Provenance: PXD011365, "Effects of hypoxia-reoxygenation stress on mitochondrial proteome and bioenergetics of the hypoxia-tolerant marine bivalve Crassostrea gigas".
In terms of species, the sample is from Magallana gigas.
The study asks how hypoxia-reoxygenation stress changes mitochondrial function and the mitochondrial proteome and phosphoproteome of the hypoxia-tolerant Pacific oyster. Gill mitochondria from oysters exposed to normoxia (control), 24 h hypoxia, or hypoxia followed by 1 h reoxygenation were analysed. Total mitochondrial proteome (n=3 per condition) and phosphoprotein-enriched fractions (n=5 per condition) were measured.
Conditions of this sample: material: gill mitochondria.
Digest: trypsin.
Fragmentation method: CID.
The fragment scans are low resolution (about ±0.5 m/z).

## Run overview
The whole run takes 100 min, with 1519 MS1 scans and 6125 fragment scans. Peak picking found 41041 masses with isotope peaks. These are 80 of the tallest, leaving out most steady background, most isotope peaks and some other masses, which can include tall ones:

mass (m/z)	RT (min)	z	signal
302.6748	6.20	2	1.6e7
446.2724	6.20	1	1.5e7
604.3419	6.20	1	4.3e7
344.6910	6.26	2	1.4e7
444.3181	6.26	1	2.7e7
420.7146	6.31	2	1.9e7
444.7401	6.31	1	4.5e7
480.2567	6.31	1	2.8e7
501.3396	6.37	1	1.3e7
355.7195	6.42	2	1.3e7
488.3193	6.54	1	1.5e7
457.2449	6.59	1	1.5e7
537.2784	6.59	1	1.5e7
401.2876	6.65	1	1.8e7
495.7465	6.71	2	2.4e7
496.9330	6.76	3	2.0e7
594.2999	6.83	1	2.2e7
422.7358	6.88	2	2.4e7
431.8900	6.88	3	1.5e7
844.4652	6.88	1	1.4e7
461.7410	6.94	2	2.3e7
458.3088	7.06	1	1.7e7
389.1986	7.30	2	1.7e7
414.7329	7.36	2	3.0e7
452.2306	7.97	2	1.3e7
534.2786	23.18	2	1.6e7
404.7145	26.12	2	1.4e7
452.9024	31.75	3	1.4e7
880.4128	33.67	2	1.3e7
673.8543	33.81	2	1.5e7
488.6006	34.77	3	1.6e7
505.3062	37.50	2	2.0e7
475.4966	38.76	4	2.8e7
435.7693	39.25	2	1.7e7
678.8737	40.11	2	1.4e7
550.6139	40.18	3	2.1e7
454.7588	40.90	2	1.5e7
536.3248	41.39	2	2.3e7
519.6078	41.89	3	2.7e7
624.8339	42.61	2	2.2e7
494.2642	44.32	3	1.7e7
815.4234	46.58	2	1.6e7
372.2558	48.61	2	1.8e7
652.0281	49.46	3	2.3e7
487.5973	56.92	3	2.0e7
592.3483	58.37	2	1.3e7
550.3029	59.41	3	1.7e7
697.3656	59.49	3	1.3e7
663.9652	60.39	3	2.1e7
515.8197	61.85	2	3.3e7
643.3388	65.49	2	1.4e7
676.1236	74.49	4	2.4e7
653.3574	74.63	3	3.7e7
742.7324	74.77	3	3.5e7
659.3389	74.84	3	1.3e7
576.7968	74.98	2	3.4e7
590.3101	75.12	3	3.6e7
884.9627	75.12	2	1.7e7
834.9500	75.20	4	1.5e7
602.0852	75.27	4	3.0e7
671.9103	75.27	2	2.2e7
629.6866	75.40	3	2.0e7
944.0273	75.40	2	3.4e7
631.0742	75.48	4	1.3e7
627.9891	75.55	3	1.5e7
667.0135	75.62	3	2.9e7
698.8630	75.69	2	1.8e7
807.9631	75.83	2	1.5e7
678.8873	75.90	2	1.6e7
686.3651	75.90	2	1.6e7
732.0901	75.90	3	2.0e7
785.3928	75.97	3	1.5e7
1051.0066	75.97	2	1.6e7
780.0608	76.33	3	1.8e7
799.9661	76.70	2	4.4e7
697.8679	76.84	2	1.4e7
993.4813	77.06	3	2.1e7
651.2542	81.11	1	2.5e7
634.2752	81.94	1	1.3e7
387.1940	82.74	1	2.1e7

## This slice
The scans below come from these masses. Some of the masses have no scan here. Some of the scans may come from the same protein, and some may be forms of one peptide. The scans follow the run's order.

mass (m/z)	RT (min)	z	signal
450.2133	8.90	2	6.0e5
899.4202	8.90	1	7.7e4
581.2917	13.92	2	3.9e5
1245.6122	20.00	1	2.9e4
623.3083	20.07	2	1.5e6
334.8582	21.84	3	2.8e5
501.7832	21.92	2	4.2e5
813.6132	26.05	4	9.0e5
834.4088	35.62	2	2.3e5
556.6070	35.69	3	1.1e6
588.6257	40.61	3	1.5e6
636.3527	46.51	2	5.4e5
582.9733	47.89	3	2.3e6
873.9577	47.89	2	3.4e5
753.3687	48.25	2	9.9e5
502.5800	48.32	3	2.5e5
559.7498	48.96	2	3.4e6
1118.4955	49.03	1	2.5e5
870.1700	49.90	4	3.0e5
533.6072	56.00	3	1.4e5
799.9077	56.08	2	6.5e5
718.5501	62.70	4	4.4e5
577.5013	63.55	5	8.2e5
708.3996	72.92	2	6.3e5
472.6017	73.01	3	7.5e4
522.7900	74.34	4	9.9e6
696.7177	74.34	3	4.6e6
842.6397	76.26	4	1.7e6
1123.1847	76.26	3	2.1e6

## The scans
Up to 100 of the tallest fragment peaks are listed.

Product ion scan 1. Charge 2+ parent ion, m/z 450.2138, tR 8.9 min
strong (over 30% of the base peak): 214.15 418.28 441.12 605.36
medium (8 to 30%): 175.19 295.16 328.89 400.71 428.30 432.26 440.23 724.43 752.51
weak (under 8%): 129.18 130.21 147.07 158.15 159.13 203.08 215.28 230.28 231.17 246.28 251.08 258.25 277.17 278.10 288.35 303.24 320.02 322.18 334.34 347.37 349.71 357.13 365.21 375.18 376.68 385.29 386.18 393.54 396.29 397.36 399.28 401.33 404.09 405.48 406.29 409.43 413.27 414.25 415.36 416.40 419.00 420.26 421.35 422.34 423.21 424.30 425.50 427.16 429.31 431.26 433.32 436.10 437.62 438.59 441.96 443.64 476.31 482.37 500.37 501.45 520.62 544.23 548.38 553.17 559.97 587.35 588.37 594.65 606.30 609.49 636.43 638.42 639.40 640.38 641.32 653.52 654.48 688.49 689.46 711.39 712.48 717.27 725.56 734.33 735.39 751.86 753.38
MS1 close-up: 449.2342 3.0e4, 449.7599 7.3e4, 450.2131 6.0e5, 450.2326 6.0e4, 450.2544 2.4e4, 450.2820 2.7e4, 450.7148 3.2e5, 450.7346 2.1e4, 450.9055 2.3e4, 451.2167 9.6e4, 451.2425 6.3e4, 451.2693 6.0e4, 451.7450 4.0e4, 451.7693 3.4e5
Identified fragments: y1 +K = 147.07; y3 +TV = 347.37; y4 +E = 476.31; y5 +E = 605.36; y6 +M[Oxidation] = 752.51; b2 +FM[Oxidation] = 295.16; b3 +E = 424.30; b4 +E = 553.17; b6 +TV = 753.38; y5-H2O = 587.35; precursor-H2O++ = 441.12; y5 13C = 606.30
Possible peptides:
* FM[Oxidation]EETVK | 0.99

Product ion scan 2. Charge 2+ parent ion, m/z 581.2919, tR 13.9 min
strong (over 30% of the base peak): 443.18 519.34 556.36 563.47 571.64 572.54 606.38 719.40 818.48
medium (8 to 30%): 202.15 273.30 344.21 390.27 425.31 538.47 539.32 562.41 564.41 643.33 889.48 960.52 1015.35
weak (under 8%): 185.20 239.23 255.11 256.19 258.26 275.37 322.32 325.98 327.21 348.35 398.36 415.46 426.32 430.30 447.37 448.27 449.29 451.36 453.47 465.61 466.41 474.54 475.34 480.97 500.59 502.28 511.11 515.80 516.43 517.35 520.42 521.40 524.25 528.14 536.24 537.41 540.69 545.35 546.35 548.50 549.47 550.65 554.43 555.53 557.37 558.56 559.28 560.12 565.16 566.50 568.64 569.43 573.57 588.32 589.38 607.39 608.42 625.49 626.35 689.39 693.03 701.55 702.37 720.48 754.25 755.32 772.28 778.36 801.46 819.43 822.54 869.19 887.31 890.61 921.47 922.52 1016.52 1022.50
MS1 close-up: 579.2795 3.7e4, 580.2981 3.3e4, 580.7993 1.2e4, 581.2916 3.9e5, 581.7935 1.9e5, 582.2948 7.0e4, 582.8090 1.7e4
Identified fragments: y2 +QK = 275.37; y3 +D = 390.27; y4 +E = 519.34; y5 +S = 606.38; y6 +L = 719.40; y7 +V = 818.48; y8 +A = 889.48; y9 +A = 960.52; b2 +NS = 202.15; b3 +A = 273.30; b4 +A = 344.21; b5 +V = 443.18; b6 +L = 556.36; b7 +S = 643.33; y2-NH3 = 258.26; y5-H2O = 588.32; y7-NH3 = 801.46; b4-NH3 = 327.21; b5-H2O = 425.31; b6-H2O = 538.47; b6-NH3 = 539.32; b7-NH3 = 626.35; y4 13C = 520.42; b6 13C = 557.37; y5 13C = 607.39; y6 13C = 720.48; y7 13C = 819.43; y8 13C = 890.61
Possible peptides:
* NSAAVLSEDQK | 0.99

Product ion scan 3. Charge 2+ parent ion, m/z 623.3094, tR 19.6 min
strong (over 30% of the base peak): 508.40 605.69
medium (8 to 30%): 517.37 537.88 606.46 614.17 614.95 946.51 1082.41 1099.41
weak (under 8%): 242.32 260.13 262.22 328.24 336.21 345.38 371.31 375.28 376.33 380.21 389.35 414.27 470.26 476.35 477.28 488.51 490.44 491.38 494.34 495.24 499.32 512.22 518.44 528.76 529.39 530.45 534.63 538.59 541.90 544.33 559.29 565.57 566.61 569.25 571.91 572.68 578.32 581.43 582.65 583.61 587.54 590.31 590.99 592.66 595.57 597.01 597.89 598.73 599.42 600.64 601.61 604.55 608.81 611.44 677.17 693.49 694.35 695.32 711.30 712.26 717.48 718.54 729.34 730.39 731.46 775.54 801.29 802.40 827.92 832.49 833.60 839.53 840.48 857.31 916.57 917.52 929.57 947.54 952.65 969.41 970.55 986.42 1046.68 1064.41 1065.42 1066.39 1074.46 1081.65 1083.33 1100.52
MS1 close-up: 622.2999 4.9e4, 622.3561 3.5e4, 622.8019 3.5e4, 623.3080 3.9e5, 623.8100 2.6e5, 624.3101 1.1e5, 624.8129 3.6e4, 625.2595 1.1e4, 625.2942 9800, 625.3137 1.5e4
Identified fragments: y2 +IK = 260.13; y3 +E = 389.35; y4 +Q = 517.37; y6 +SI = 717.48; y7 +D = 832.49; y8 +N = 946.51; y9++ +Q = 537.88; b4 = 414.27; b5 +D = 529.39; b7 +SI = 729.34; b8 +Q = 857.31; b9 +E = 986.42; b10 +I = 1099.41; y3-H2O = 371.31; b5-NH3 = 512.22; b7-NH3 = 712.26; b8-NH3 = 840.48; b9-NH3 = 969.41; b10-H2O = 1081.65; b10-NH3 = 1082.41; precursor-H2O++ = 614.17; y4 13C = 518.44; b5 13C = 530.45; y6 13C = 718.54; y7 13C = 833.60; y8 13C = 947.54; b9-NH3 13C = 970.55; b10-NH3 13C = 1083.33; b10 13C = 1100.52
Possible peptides:
* GNQNDSIQEIK | 0.99

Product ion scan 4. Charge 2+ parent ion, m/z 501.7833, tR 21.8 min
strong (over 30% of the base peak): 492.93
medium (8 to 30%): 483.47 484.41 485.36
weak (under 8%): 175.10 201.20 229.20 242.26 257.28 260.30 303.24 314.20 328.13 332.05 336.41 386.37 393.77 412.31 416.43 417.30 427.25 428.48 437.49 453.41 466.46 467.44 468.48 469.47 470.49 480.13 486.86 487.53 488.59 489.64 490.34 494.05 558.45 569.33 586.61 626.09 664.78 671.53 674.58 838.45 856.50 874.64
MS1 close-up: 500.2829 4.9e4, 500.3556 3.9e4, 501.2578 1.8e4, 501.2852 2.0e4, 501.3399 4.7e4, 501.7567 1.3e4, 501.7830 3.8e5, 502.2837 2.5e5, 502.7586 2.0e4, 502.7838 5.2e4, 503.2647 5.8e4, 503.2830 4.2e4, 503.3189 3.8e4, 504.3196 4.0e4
Identified fragments: y2 +RK = 303.24; y3 +L = 416.43; y4 +A = 487.53; y5 +A = 558.45; y6 +L = 671.53; y6++ = 336.41; y7++ +D = 393.77; y8++ +S = 437.49; b4-H2O = 427.25; precursor-H2O++ = 492.93; y4 13C = 488.59
Possible peptides:
* ESDLAALRK | 0.99

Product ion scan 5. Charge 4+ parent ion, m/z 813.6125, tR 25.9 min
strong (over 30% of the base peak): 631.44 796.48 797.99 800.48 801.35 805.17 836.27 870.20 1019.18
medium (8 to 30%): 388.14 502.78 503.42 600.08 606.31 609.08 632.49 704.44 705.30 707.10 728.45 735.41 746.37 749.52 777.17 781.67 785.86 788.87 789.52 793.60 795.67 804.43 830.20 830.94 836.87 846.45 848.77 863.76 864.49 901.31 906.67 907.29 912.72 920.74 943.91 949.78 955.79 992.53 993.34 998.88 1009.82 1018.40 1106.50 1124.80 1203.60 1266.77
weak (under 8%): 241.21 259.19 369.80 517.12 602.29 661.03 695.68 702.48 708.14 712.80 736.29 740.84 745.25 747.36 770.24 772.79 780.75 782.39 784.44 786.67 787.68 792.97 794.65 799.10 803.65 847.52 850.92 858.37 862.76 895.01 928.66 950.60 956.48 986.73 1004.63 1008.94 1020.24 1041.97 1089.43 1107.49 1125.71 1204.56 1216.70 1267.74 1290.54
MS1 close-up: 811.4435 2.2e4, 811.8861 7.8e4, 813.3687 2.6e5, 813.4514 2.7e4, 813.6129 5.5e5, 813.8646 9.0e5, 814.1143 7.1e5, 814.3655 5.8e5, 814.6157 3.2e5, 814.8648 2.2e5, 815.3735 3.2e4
Identified fragments: b3 +HSY = 388.14; b9 = 1018.40; b11 +QG = 1203.60; b11++ = 602.29; b14++ +VIE = 772.79; b15++ +M[Oxidation] = 846.45; b18++ +EDT = 1019.18; b11 13C = 1204.56
Possible peptides:
* HSYVVETMAQGVIEM[Oxidation]EDTYGMDDKISER via the M+2 peak | 0.45
* HSYVVETMAQGVIEMEDTYGM[Oxidation]DDKISER via the M+2 peak | 0.10
* QDEDSAMESMDTASMSGRSALTSNVFKDLK | 0.10

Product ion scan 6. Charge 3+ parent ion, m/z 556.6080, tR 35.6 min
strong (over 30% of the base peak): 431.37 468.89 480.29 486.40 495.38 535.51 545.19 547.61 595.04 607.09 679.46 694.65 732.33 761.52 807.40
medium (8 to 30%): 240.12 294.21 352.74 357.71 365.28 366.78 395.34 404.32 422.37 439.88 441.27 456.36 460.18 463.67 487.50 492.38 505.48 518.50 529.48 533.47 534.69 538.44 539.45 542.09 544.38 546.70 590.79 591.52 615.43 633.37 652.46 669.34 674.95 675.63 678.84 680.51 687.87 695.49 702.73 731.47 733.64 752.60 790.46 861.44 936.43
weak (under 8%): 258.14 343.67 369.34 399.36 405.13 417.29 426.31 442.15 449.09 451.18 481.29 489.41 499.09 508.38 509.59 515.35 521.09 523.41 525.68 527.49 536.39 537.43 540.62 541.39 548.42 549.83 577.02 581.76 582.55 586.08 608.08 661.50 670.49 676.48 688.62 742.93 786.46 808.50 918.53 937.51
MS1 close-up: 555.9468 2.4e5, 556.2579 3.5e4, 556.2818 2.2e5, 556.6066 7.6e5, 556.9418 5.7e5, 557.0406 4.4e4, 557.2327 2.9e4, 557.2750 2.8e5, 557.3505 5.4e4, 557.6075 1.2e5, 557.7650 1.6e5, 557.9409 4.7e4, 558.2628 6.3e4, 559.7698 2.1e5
Identified fragments: y2 +FK = 294.21; y3 +A = 365.28; y4 +D = 480.29; y6 +QA = 679.46; y7 +Q = 807.40; y7++ = 404.32; y8 +E = 936.43; y8++ = 468.89; y9++ +V = 518.50; b6 = 732.33; b6++ = 366.78; b7 +E = 861.44; b7++ = 431.37; b8++ +Q = 495.38; b10++ +QA = 595.04; b11++ +D = 652.46; b12++ +A = 687.87; b13++ +F = 761.52; b7-H2O++ = 422.37; b8-H2O++ = 486.40; b5 or y11++ = 633.37; y4 13C = 481.29; y6 13C = 680.51; y7 13C = 808.50; y8 13C = 937.51
Possible peptides:
* M[Oxidation]VRETVEQQADAFK | 0.99

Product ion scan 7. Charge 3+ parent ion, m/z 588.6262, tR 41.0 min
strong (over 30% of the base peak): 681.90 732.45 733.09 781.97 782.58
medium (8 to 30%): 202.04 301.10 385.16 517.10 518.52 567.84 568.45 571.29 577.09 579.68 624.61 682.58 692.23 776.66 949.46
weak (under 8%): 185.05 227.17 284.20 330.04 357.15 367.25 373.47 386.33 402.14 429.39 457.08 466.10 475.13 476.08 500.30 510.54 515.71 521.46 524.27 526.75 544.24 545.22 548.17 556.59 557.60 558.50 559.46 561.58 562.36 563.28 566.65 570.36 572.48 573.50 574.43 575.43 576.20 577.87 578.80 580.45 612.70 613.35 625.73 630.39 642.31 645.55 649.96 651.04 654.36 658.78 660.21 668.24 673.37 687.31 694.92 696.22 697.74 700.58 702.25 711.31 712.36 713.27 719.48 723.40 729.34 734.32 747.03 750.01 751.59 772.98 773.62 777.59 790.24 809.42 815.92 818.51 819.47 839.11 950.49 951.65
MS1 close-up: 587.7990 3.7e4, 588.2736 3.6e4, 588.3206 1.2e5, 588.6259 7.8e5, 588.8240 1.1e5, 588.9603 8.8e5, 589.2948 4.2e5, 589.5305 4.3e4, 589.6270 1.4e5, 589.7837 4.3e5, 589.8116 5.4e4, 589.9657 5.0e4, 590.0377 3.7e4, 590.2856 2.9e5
Identified fragments: y9++ = 518.52; y10++ +V = 567.84; y11++ +L = 624.61; y12++ +D = 681.90; y13++ +T = 732.45; y14++ +V = 781.97; y15++ +N = 839.11; b2 +SN = 202.04; b3 +V = 301.10; b4 +T = 402.14; b5 +D = 517.10; b7 +LV = 729.34; b2-NH3 = 185.05; b4-NH3 = 385.16; b7-NH3 = 712.36; b4-NH3 13C = 386.33; b7-NH3 13C = 713.27
Possible peptides:
* SNVTDLVSQM[Oxidation]DPTGKR | 0.99

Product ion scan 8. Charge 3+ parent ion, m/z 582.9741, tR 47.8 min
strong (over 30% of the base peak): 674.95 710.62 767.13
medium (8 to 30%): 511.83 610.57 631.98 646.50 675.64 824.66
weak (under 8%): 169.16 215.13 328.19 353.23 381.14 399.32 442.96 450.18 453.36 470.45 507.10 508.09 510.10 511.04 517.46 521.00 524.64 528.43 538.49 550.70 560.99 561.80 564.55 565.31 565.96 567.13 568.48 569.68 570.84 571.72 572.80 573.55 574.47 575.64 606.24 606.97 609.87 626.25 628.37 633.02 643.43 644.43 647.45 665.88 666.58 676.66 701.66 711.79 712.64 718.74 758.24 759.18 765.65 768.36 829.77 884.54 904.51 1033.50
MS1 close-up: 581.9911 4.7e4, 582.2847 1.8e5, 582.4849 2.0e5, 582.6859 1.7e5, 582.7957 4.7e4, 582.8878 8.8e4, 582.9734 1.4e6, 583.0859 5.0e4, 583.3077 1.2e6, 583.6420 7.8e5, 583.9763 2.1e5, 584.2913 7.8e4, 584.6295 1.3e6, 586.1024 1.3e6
Identified fragments: y9++ = 567.13; y10++ +S = 610.57; y11++ +E = 674.95; y12++ +A = 710.62; y13++ +L = 767.13; y13+++ = 511.83; y14++ +D = 824.66; b2 +VD = 215.13; b4-H2O = 381.14
Possible peptides:
* VDLAESNLYNPDRIK | 0.99

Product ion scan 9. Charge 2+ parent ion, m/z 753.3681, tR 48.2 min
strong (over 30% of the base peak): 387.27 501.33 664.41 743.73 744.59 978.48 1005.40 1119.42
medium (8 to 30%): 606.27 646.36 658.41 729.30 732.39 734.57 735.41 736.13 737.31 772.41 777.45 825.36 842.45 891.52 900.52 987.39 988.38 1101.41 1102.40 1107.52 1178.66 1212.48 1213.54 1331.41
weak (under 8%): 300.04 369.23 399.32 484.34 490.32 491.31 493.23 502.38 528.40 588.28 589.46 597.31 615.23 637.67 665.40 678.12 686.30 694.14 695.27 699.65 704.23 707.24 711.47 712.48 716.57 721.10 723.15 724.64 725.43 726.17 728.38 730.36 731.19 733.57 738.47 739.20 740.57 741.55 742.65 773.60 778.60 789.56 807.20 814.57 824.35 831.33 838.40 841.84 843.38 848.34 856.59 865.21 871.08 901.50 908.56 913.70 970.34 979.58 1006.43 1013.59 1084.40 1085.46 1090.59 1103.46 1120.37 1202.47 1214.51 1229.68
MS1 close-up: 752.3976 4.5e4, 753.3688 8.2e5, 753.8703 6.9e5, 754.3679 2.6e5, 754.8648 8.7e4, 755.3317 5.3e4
Identified fragments: y3 +PDR = 387.27; y4 +N = 501.33; y5 +Y = 664.41; y6 +L = 777.45; y7 +N = 891.52; y8 +S = 978.48; y9 +E = 1107.52; y10 +A = 1178.66; b4 = 399.32; b5 +E = 528.40; b7 +SN = 729.30; b8 +L = 842.45; b9 +Y = 1005.40; b10 +N = 1119.42; y3-H2O = 369.23; y4-NH3 = 484.34; y9-NH3 = 1090.59; b6-H2O = 597.31; b8-NH3 = 825.36; y5-H2O or y11++ = 646.36; y4 13C = 502.38; y5 13C = 665.40; b7 13C = 730.36; y6 13C = 778.60; b8 13C = 843.38; y8 13C = 979.58; b9 13C = 1006.43; b10 13C = 1120.37
Possible peptides:
* VDLAESNLYNPDR | 0.99

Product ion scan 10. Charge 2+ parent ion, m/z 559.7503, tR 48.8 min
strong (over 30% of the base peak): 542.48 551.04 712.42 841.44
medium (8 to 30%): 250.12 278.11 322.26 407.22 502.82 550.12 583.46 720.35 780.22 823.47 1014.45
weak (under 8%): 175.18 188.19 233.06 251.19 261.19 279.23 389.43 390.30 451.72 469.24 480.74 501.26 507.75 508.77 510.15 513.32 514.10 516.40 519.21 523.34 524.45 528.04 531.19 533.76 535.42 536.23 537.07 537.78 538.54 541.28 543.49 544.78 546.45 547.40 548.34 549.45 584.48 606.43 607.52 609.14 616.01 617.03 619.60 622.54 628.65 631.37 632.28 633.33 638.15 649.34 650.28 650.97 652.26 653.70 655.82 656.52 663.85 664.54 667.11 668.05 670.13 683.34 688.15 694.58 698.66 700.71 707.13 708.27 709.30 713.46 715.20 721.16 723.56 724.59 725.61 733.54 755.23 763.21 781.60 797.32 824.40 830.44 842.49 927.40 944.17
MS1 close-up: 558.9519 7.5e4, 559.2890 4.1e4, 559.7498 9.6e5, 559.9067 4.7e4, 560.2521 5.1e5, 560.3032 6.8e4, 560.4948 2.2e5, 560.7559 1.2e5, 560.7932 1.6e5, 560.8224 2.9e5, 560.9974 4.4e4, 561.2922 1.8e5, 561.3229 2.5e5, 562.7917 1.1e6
Identified fragments: y1 +R = 175.18; y2 +F = 322.26; y3 +F = 469.24; y4 +N = 583.46; y5 +E = 712.42; y6 +E = 841.44; y7++ +Y = 502.82; b2 +NY = 278.11; b3 +E = 407.22; b4 +E = 536.23; b5 +N = 650.28; b6 +F = 797.32; y6-H2O = 823.47; b2-NH3 = 261.19; b4-NH3 = 519.21; b5-H2O = 632.28; b6-NH3 = 780.22; b7-NH3 = 927.40; a2 = 250.12; precursor-H2O++ = 551.04; y4 13C = 584.48; y5 13C = 713.46; y6 13C = 842.49
Possible peptides:
* NYEENFFR | 0.99

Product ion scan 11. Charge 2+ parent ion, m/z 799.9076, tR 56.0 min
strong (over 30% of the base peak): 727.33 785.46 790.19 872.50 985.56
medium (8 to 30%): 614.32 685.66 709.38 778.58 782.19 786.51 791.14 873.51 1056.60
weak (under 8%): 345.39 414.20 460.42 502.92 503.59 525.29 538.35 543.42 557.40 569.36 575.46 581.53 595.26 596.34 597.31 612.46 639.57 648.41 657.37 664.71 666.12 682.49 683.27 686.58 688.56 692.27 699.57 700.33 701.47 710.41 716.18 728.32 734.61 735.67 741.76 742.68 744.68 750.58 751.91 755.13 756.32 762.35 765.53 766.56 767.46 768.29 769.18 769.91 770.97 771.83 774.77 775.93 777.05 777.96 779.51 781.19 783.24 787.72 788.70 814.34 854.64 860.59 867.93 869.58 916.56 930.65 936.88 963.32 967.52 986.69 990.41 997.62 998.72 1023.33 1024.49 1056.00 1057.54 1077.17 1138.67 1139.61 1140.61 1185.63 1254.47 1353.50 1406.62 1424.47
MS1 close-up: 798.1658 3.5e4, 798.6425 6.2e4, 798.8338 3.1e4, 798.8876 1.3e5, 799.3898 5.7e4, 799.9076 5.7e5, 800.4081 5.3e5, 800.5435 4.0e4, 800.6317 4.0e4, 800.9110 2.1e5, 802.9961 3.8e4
Identified fragments: y3 +VAR = 345.39; y4 +D = 460.42; y5 +D = 575.46; y7 +PL = 785.46; y8 +S = 872.50; y9 +L = 985.56; y10 +A = 1056.60; y11 +E = 1185.63; b4 = 414.20; b5 +E = 543.42; b6 +A = 614.32; b7 +L = 727.33; b8 +S = 814.34; b10 +PL = 1024.49; b11 +D = 1139.61; y5-H2O = 557.40; y9-H2O = 967.52; b5-H2O = 525.29; b6-H2O = 596.34; b7-H2O = 709.38; b7 13C = 728.32; y7 13C = 786.51; y8 13C = 873.51; y9 13C = 986.69; y10 13C = 1057.54; b11 13C = 1140.61
Possible peptides:
* LGDQEALSPLDDVAR | 0.99

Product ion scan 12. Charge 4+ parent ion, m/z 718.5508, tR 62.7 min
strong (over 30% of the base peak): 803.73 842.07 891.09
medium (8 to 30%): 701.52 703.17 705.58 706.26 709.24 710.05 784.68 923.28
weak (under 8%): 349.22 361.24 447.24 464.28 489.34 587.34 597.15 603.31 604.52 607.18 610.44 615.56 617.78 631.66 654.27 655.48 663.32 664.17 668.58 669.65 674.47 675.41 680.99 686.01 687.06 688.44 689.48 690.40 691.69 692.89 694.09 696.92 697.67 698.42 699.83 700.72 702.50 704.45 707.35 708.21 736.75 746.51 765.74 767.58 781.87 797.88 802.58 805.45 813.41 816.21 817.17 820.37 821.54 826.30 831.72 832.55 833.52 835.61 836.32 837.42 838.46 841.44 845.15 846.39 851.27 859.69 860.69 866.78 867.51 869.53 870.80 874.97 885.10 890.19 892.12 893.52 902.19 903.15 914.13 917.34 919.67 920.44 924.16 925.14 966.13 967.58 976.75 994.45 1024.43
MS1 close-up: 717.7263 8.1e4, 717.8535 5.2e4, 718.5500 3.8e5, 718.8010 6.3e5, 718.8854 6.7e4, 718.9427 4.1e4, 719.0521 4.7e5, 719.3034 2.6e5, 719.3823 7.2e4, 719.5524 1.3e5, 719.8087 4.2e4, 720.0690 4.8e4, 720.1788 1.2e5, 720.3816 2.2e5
Identified fragments: y3 +EGR = 361.24; y19+++ = 784.68; y20+++ +G = 803.73; y21+++ +D = 842.07; y22+++ +F = 891.09; b3 +NSF = 349.22; y6-NH3 = 703.17
Possible peptides:
* NSFDGGSWM[Oxidation]DEERDQPHFPFDEGR | 0.85

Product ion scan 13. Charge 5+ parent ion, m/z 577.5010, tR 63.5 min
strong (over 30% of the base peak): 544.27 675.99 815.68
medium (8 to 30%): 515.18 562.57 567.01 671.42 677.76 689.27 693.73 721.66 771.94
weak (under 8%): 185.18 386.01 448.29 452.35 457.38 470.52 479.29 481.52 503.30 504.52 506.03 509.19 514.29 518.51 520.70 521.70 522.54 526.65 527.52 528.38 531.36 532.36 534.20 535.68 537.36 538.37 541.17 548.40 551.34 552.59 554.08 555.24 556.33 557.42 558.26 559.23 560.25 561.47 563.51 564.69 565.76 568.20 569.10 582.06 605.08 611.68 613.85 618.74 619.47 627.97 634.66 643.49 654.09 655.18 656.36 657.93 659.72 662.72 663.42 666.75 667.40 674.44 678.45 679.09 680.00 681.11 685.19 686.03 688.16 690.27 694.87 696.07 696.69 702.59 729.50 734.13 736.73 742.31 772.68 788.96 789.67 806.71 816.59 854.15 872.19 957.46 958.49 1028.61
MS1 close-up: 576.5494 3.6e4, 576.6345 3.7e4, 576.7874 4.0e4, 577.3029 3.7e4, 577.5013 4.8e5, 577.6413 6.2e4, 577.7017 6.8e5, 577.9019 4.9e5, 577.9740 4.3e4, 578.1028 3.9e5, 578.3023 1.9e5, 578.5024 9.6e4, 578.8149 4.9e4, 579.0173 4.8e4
Identified fragments: y12++ = 677.76; y13++ +S = 721.66; y14++ +T = 771.94; y15++ +S = 815.68; y15+++ = 544.27; b2 +LA = 185.18; b5 +SQR = 556.33; b9 = 1028.61; b12++ +LIS = 671.42; b10-H2O++ = 562.57; y14+++ or b9++ = 515.18
Possible peptides:
* LASQRELDDLISTSSDVGKNVHELEK | 0.99

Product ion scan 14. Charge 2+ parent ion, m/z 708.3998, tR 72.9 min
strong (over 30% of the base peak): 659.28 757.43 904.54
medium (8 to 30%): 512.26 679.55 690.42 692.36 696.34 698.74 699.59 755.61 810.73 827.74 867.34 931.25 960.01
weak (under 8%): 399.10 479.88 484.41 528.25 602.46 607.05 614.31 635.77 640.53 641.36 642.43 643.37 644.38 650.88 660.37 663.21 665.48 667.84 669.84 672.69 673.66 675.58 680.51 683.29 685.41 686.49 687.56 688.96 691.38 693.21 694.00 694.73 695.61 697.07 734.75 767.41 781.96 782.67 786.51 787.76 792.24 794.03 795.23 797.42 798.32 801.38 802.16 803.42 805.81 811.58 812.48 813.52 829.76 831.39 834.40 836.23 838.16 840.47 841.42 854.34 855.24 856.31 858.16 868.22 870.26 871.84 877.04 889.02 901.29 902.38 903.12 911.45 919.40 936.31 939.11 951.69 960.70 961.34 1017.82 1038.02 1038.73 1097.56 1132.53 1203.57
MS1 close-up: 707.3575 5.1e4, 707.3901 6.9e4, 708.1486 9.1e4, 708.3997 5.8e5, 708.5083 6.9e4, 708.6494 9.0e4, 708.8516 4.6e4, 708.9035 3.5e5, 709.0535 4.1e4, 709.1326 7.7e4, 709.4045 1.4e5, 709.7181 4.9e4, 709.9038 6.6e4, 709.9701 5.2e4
Identified fragments: y7 = 757.43; y8 +F = 904.54; y10 +DL = 1132.53; y11 +A = 1203.57; b4 = 399.10; b5 +L = 512.26; b6 +F = 659.28; b6-H2O = 641.36; precursor-H2O++ = 699.59
Possible peptides:
* VLADLFPASDIVR | 0.99

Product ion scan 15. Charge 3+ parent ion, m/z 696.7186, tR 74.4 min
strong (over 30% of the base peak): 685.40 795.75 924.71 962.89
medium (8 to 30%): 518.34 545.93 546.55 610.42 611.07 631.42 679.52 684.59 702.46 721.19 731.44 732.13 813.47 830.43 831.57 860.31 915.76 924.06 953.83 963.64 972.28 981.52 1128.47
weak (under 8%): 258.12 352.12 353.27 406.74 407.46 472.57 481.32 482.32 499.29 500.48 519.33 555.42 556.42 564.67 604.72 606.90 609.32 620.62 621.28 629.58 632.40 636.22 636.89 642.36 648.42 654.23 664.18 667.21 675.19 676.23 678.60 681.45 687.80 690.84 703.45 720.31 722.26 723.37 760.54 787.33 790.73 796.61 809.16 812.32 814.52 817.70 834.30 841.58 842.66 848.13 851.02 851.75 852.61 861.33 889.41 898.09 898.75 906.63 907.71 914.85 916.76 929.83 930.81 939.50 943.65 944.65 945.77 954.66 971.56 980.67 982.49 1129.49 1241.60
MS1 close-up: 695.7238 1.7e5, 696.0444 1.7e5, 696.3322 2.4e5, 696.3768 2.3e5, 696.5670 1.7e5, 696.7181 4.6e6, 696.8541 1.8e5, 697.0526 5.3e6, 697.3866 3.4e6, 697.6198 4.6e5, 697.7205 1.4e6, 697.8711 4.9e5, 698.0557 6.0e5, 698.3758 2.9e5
Identified fragments: y4 = 518.34; y5 +L = 631.42; y6 +A = 702.46; y7 +Q = 830.43; y8 +I = 943.65; y9++ +F = 545.93; y12++ +LEE = 731.44; y13++ +K = 795.75; y14++ +E = 860.31; y15++ +Q = 924.06; b4 = 499.29; y7-NH3 = 813.47; b8-NH3 = 981.52; y10++ or b5-NH3 = 610.42; y4 13C = 519.33; y5 13C = 632.40; y6 13C = 703.45; y7-NH3 13C = 814.52; y7 13C = 831.57; b8-NH3 13C = 982.49
Possible peptides:
* QIQEKLEEFIQALNKEK | 0.99

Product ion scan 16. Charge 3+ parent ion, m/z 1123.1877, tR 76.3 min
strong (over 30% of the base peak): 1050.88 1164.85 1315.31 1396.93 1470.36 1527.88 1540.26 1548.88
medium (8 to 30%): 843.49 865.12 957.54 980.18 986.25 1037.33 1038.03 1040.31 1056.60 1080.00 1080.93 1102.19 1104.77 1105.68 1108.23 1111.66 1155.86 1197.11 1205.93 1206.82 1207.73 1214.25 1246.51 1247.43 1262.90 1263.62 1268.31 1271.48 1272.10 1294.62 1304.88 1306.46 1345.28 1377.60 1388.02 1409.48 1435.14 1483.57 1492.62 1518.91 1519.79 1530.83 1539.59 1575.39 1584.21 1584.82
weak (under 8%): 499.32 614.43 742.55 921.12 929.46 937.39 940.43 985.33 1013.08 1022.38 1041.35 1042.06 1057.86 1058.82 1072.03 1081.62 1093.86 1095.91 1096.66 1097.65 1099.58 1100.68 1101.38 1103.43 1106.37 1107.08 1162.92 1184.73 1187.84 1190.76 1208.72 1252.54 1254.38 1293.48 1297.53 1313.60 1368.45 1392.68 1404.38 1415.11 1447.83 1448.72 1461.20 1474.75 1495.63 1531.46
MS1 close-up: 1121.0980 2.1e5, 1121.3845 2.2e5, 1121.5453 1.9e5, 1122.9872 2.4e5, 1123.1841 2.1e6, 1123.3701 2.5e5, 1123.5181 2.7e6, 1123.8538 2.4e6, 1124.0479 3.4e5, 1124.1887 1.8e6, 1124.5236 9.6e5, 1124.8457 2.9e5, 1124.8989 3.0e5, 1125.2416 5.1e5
Identified fragments: y4 = 499.32; y5 +D = 614.43; y6 +Q = 742.55; y7 +T = 843.49; y8 +N = 957.54; y10 +SY = 1207.73; y11 +S = 1294.62; y12 +D = 1409.48; y14++ +RY = 865.12; y15++ +E = 929.46; y16++ +L = 986.25; y17++ +E = 1050.88; y18++ +D = 1108.23; y19++ +L = 1164.85; y20++ +V = 1214.25; y21++ +D = 1271.48; y22++ +S = 1315.31; y23++ +Y = 1396.93; y24++ +M[Oxidation] = 1470.36; y25++ +D = 1527.88; y26++ +I = 1584.21; b9 = 1040.31; b16++ = 980.18; b18++ +DS = 1080.93; b22++ = 1313.60; b23++ +Q = 1377.60; b24++ +D = 1435.14; b26++ +NL = 1548.88; y12-NH3 = 1392.68; y26-H2O++ = 1575.39; b20-H2O++ = 1197.11; b20++ or y20-NH3++ = 1205.93; b25++ or b13-H2O = 1492.62; b9 13C = 1041.35; y10 13C = 1208.72
Possible peptides:
* SLIDM[Oxidation]YSDVLDELERYDSSYNTQDNLPR | 0.99

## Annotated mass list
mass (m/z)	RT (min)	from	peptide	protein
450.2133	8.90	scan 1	FM[Oxidation]EETVK	Dynamin-like GTPase OPA1, mitochondrial (A0A8W8JXI1)
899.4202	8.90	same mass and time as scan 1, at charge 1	FM[Oxidation]EETVK	Dynamin-like GTPase OPA1, mitochondrial (A0A8W8JXI1)
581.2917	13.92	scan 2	NSAAVLSEDQK	Dynamin-like GTPase OPA1, mitochondrial (A0A8W8JXI1)
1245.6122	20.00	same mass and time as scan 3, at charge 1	GNQNDSIQEIK	Dynamin-like GTPase OPA1, mitochondrial (A0A8W8JXI1)
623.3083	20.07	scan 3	GNQNDSIQEIK	Dynamin-like GTPase OPA1, mitochondrial (A0A8W8JXI1)
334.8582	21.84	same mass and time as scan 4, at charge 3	ESDLAALRK	Dynamin-like GTPase OPA1, mitochondrial (A0A8W8JXI1)
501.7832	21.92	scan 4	ESDLAALRK	Dynamin-like GTPase OPA1, mitochondrial (A0A8W8JXI1)
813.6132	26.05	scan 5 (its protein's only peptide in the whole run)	HSYVVETMAQGVIEM[Oxidation]EDTYGMDDKISER via the M+2 peak (only a guess)	Protein-serine/threonine kinase (K1RCH3), if the peptide is right (rests on one peptide)
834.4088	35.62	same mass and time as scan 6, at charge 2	M[Oxidation]VRETVEQQADAFK	Dynamin-like GTPase OPA1, mitochondrial (A0A8W8JXI1)
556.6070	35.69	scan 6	M[Oxidation]VRETVEQQADAFK	Dynamin-like GTPase OPA1, mitochondrial (A0A8W8JXI1)
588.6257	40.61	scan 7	SNVTDLVSQM[Oxidation]DPTGKR	Dynamin-like GTPase OPA1, mitochondrial (A0A8W8JXI1)
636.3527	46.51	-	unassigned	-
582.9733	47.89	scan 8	VDLAESNLYNPDRIK	Dynamin-like GTPase OPA1, mitochondrial (A0A8W8JXI1)
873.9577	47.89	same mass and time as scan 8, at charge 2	VDLAESNLYNPDRIK	Dynamin-like GTPase OPA1, mitochondrial (A0A8W8JXI1)
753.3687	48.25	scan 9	VDLAESNLYNPDR	Dynamin-like GTPase OPA1, mitochondrial (A0A8W8JXI1)
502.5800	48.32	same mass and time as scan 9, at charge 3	VDLAESNLYNPDR	Dynamin-like GTPase OPA1, mitochondrial (A0A8W8JXI1)
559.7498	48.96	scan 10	NYEENFFR	Dynamin-like GTPase OPA1, mitochondrial (A0A8W8JXI1)
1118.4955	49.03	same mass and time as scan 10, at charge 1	NYEENFFR	Dynamin-like GTPase OPA1, mitochondrial (A0A8W8JXI1)
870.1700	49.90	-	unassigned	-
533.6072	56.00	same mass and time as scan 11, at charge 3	LGDQEALSPLDDVAR	Phosphodiesterase (A0A8W8LC08)
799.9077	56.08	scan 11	LGDQEALSPLDDVAR	Phosphodiesterase (A0A8W8LC08)
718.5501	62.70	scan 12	NSFDGGSWM[Oxidation]DEERDQPHFPFDEGR	Galectin domain-containing protein (A0A8W8I6M7)
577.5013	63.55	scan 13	LASQRELDDLISTSSDVGKNVHELEK	Myosin heavy chain, non-muscle (K1QXX7)
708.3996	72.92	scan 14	VLADLFPASDIVR	Phosphodiesterase (A0A8W8LC08)
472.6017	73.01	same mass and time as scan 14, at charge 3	VLADLFPASDIVR	Phosphodiesterase (A0A8W8LC08)
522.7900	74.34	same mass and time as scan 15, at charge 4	QIQEKLEEFIQALNKEK	Dynamin-like GTPase OPA1, mitochondrial (A0A8W8JXI1)
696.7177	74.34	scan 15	QIQEKLEEFIQALNKEK	Dynamin-like GTPase OPA1, mitochondrial (A0A8W8JXI1)
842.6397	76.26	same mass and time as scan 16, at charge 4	SLIDM[Oxidation]YSDVLDELERYDSSYNTQDNLPR	Dynamin-like GTPase OPA1, mitochondrial (A0A8W8JXI1)
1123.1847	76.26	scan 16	SLIDM[Oxidation]YSDVLDELERYDSSYNTQDNLPR	Dynamin-like GTPase OPA1, mitochondrial (A0A8W8JXI1)

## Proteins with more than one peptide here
- Scans 1, 2, 3, 4, 6, 7, 8, 9, 10, 15 and 16: 11 peptides of Dynamin-like GTPase OPA1, mitochondrial (A0A8W8JXI1, Magallana gigas). These scans cover residues 193-203, 282-309, 372-380, 465-480, 488-502, 525-543, 574-587, 767-773 and 964-980 of its 980 residues.
- Scans 11 and 14: 2 peptides of Phosphodiesterase (A0A8W8LC08, Magallana gigas). These scans cover residues 38-52 and 1599-1611 of its 1669 residues.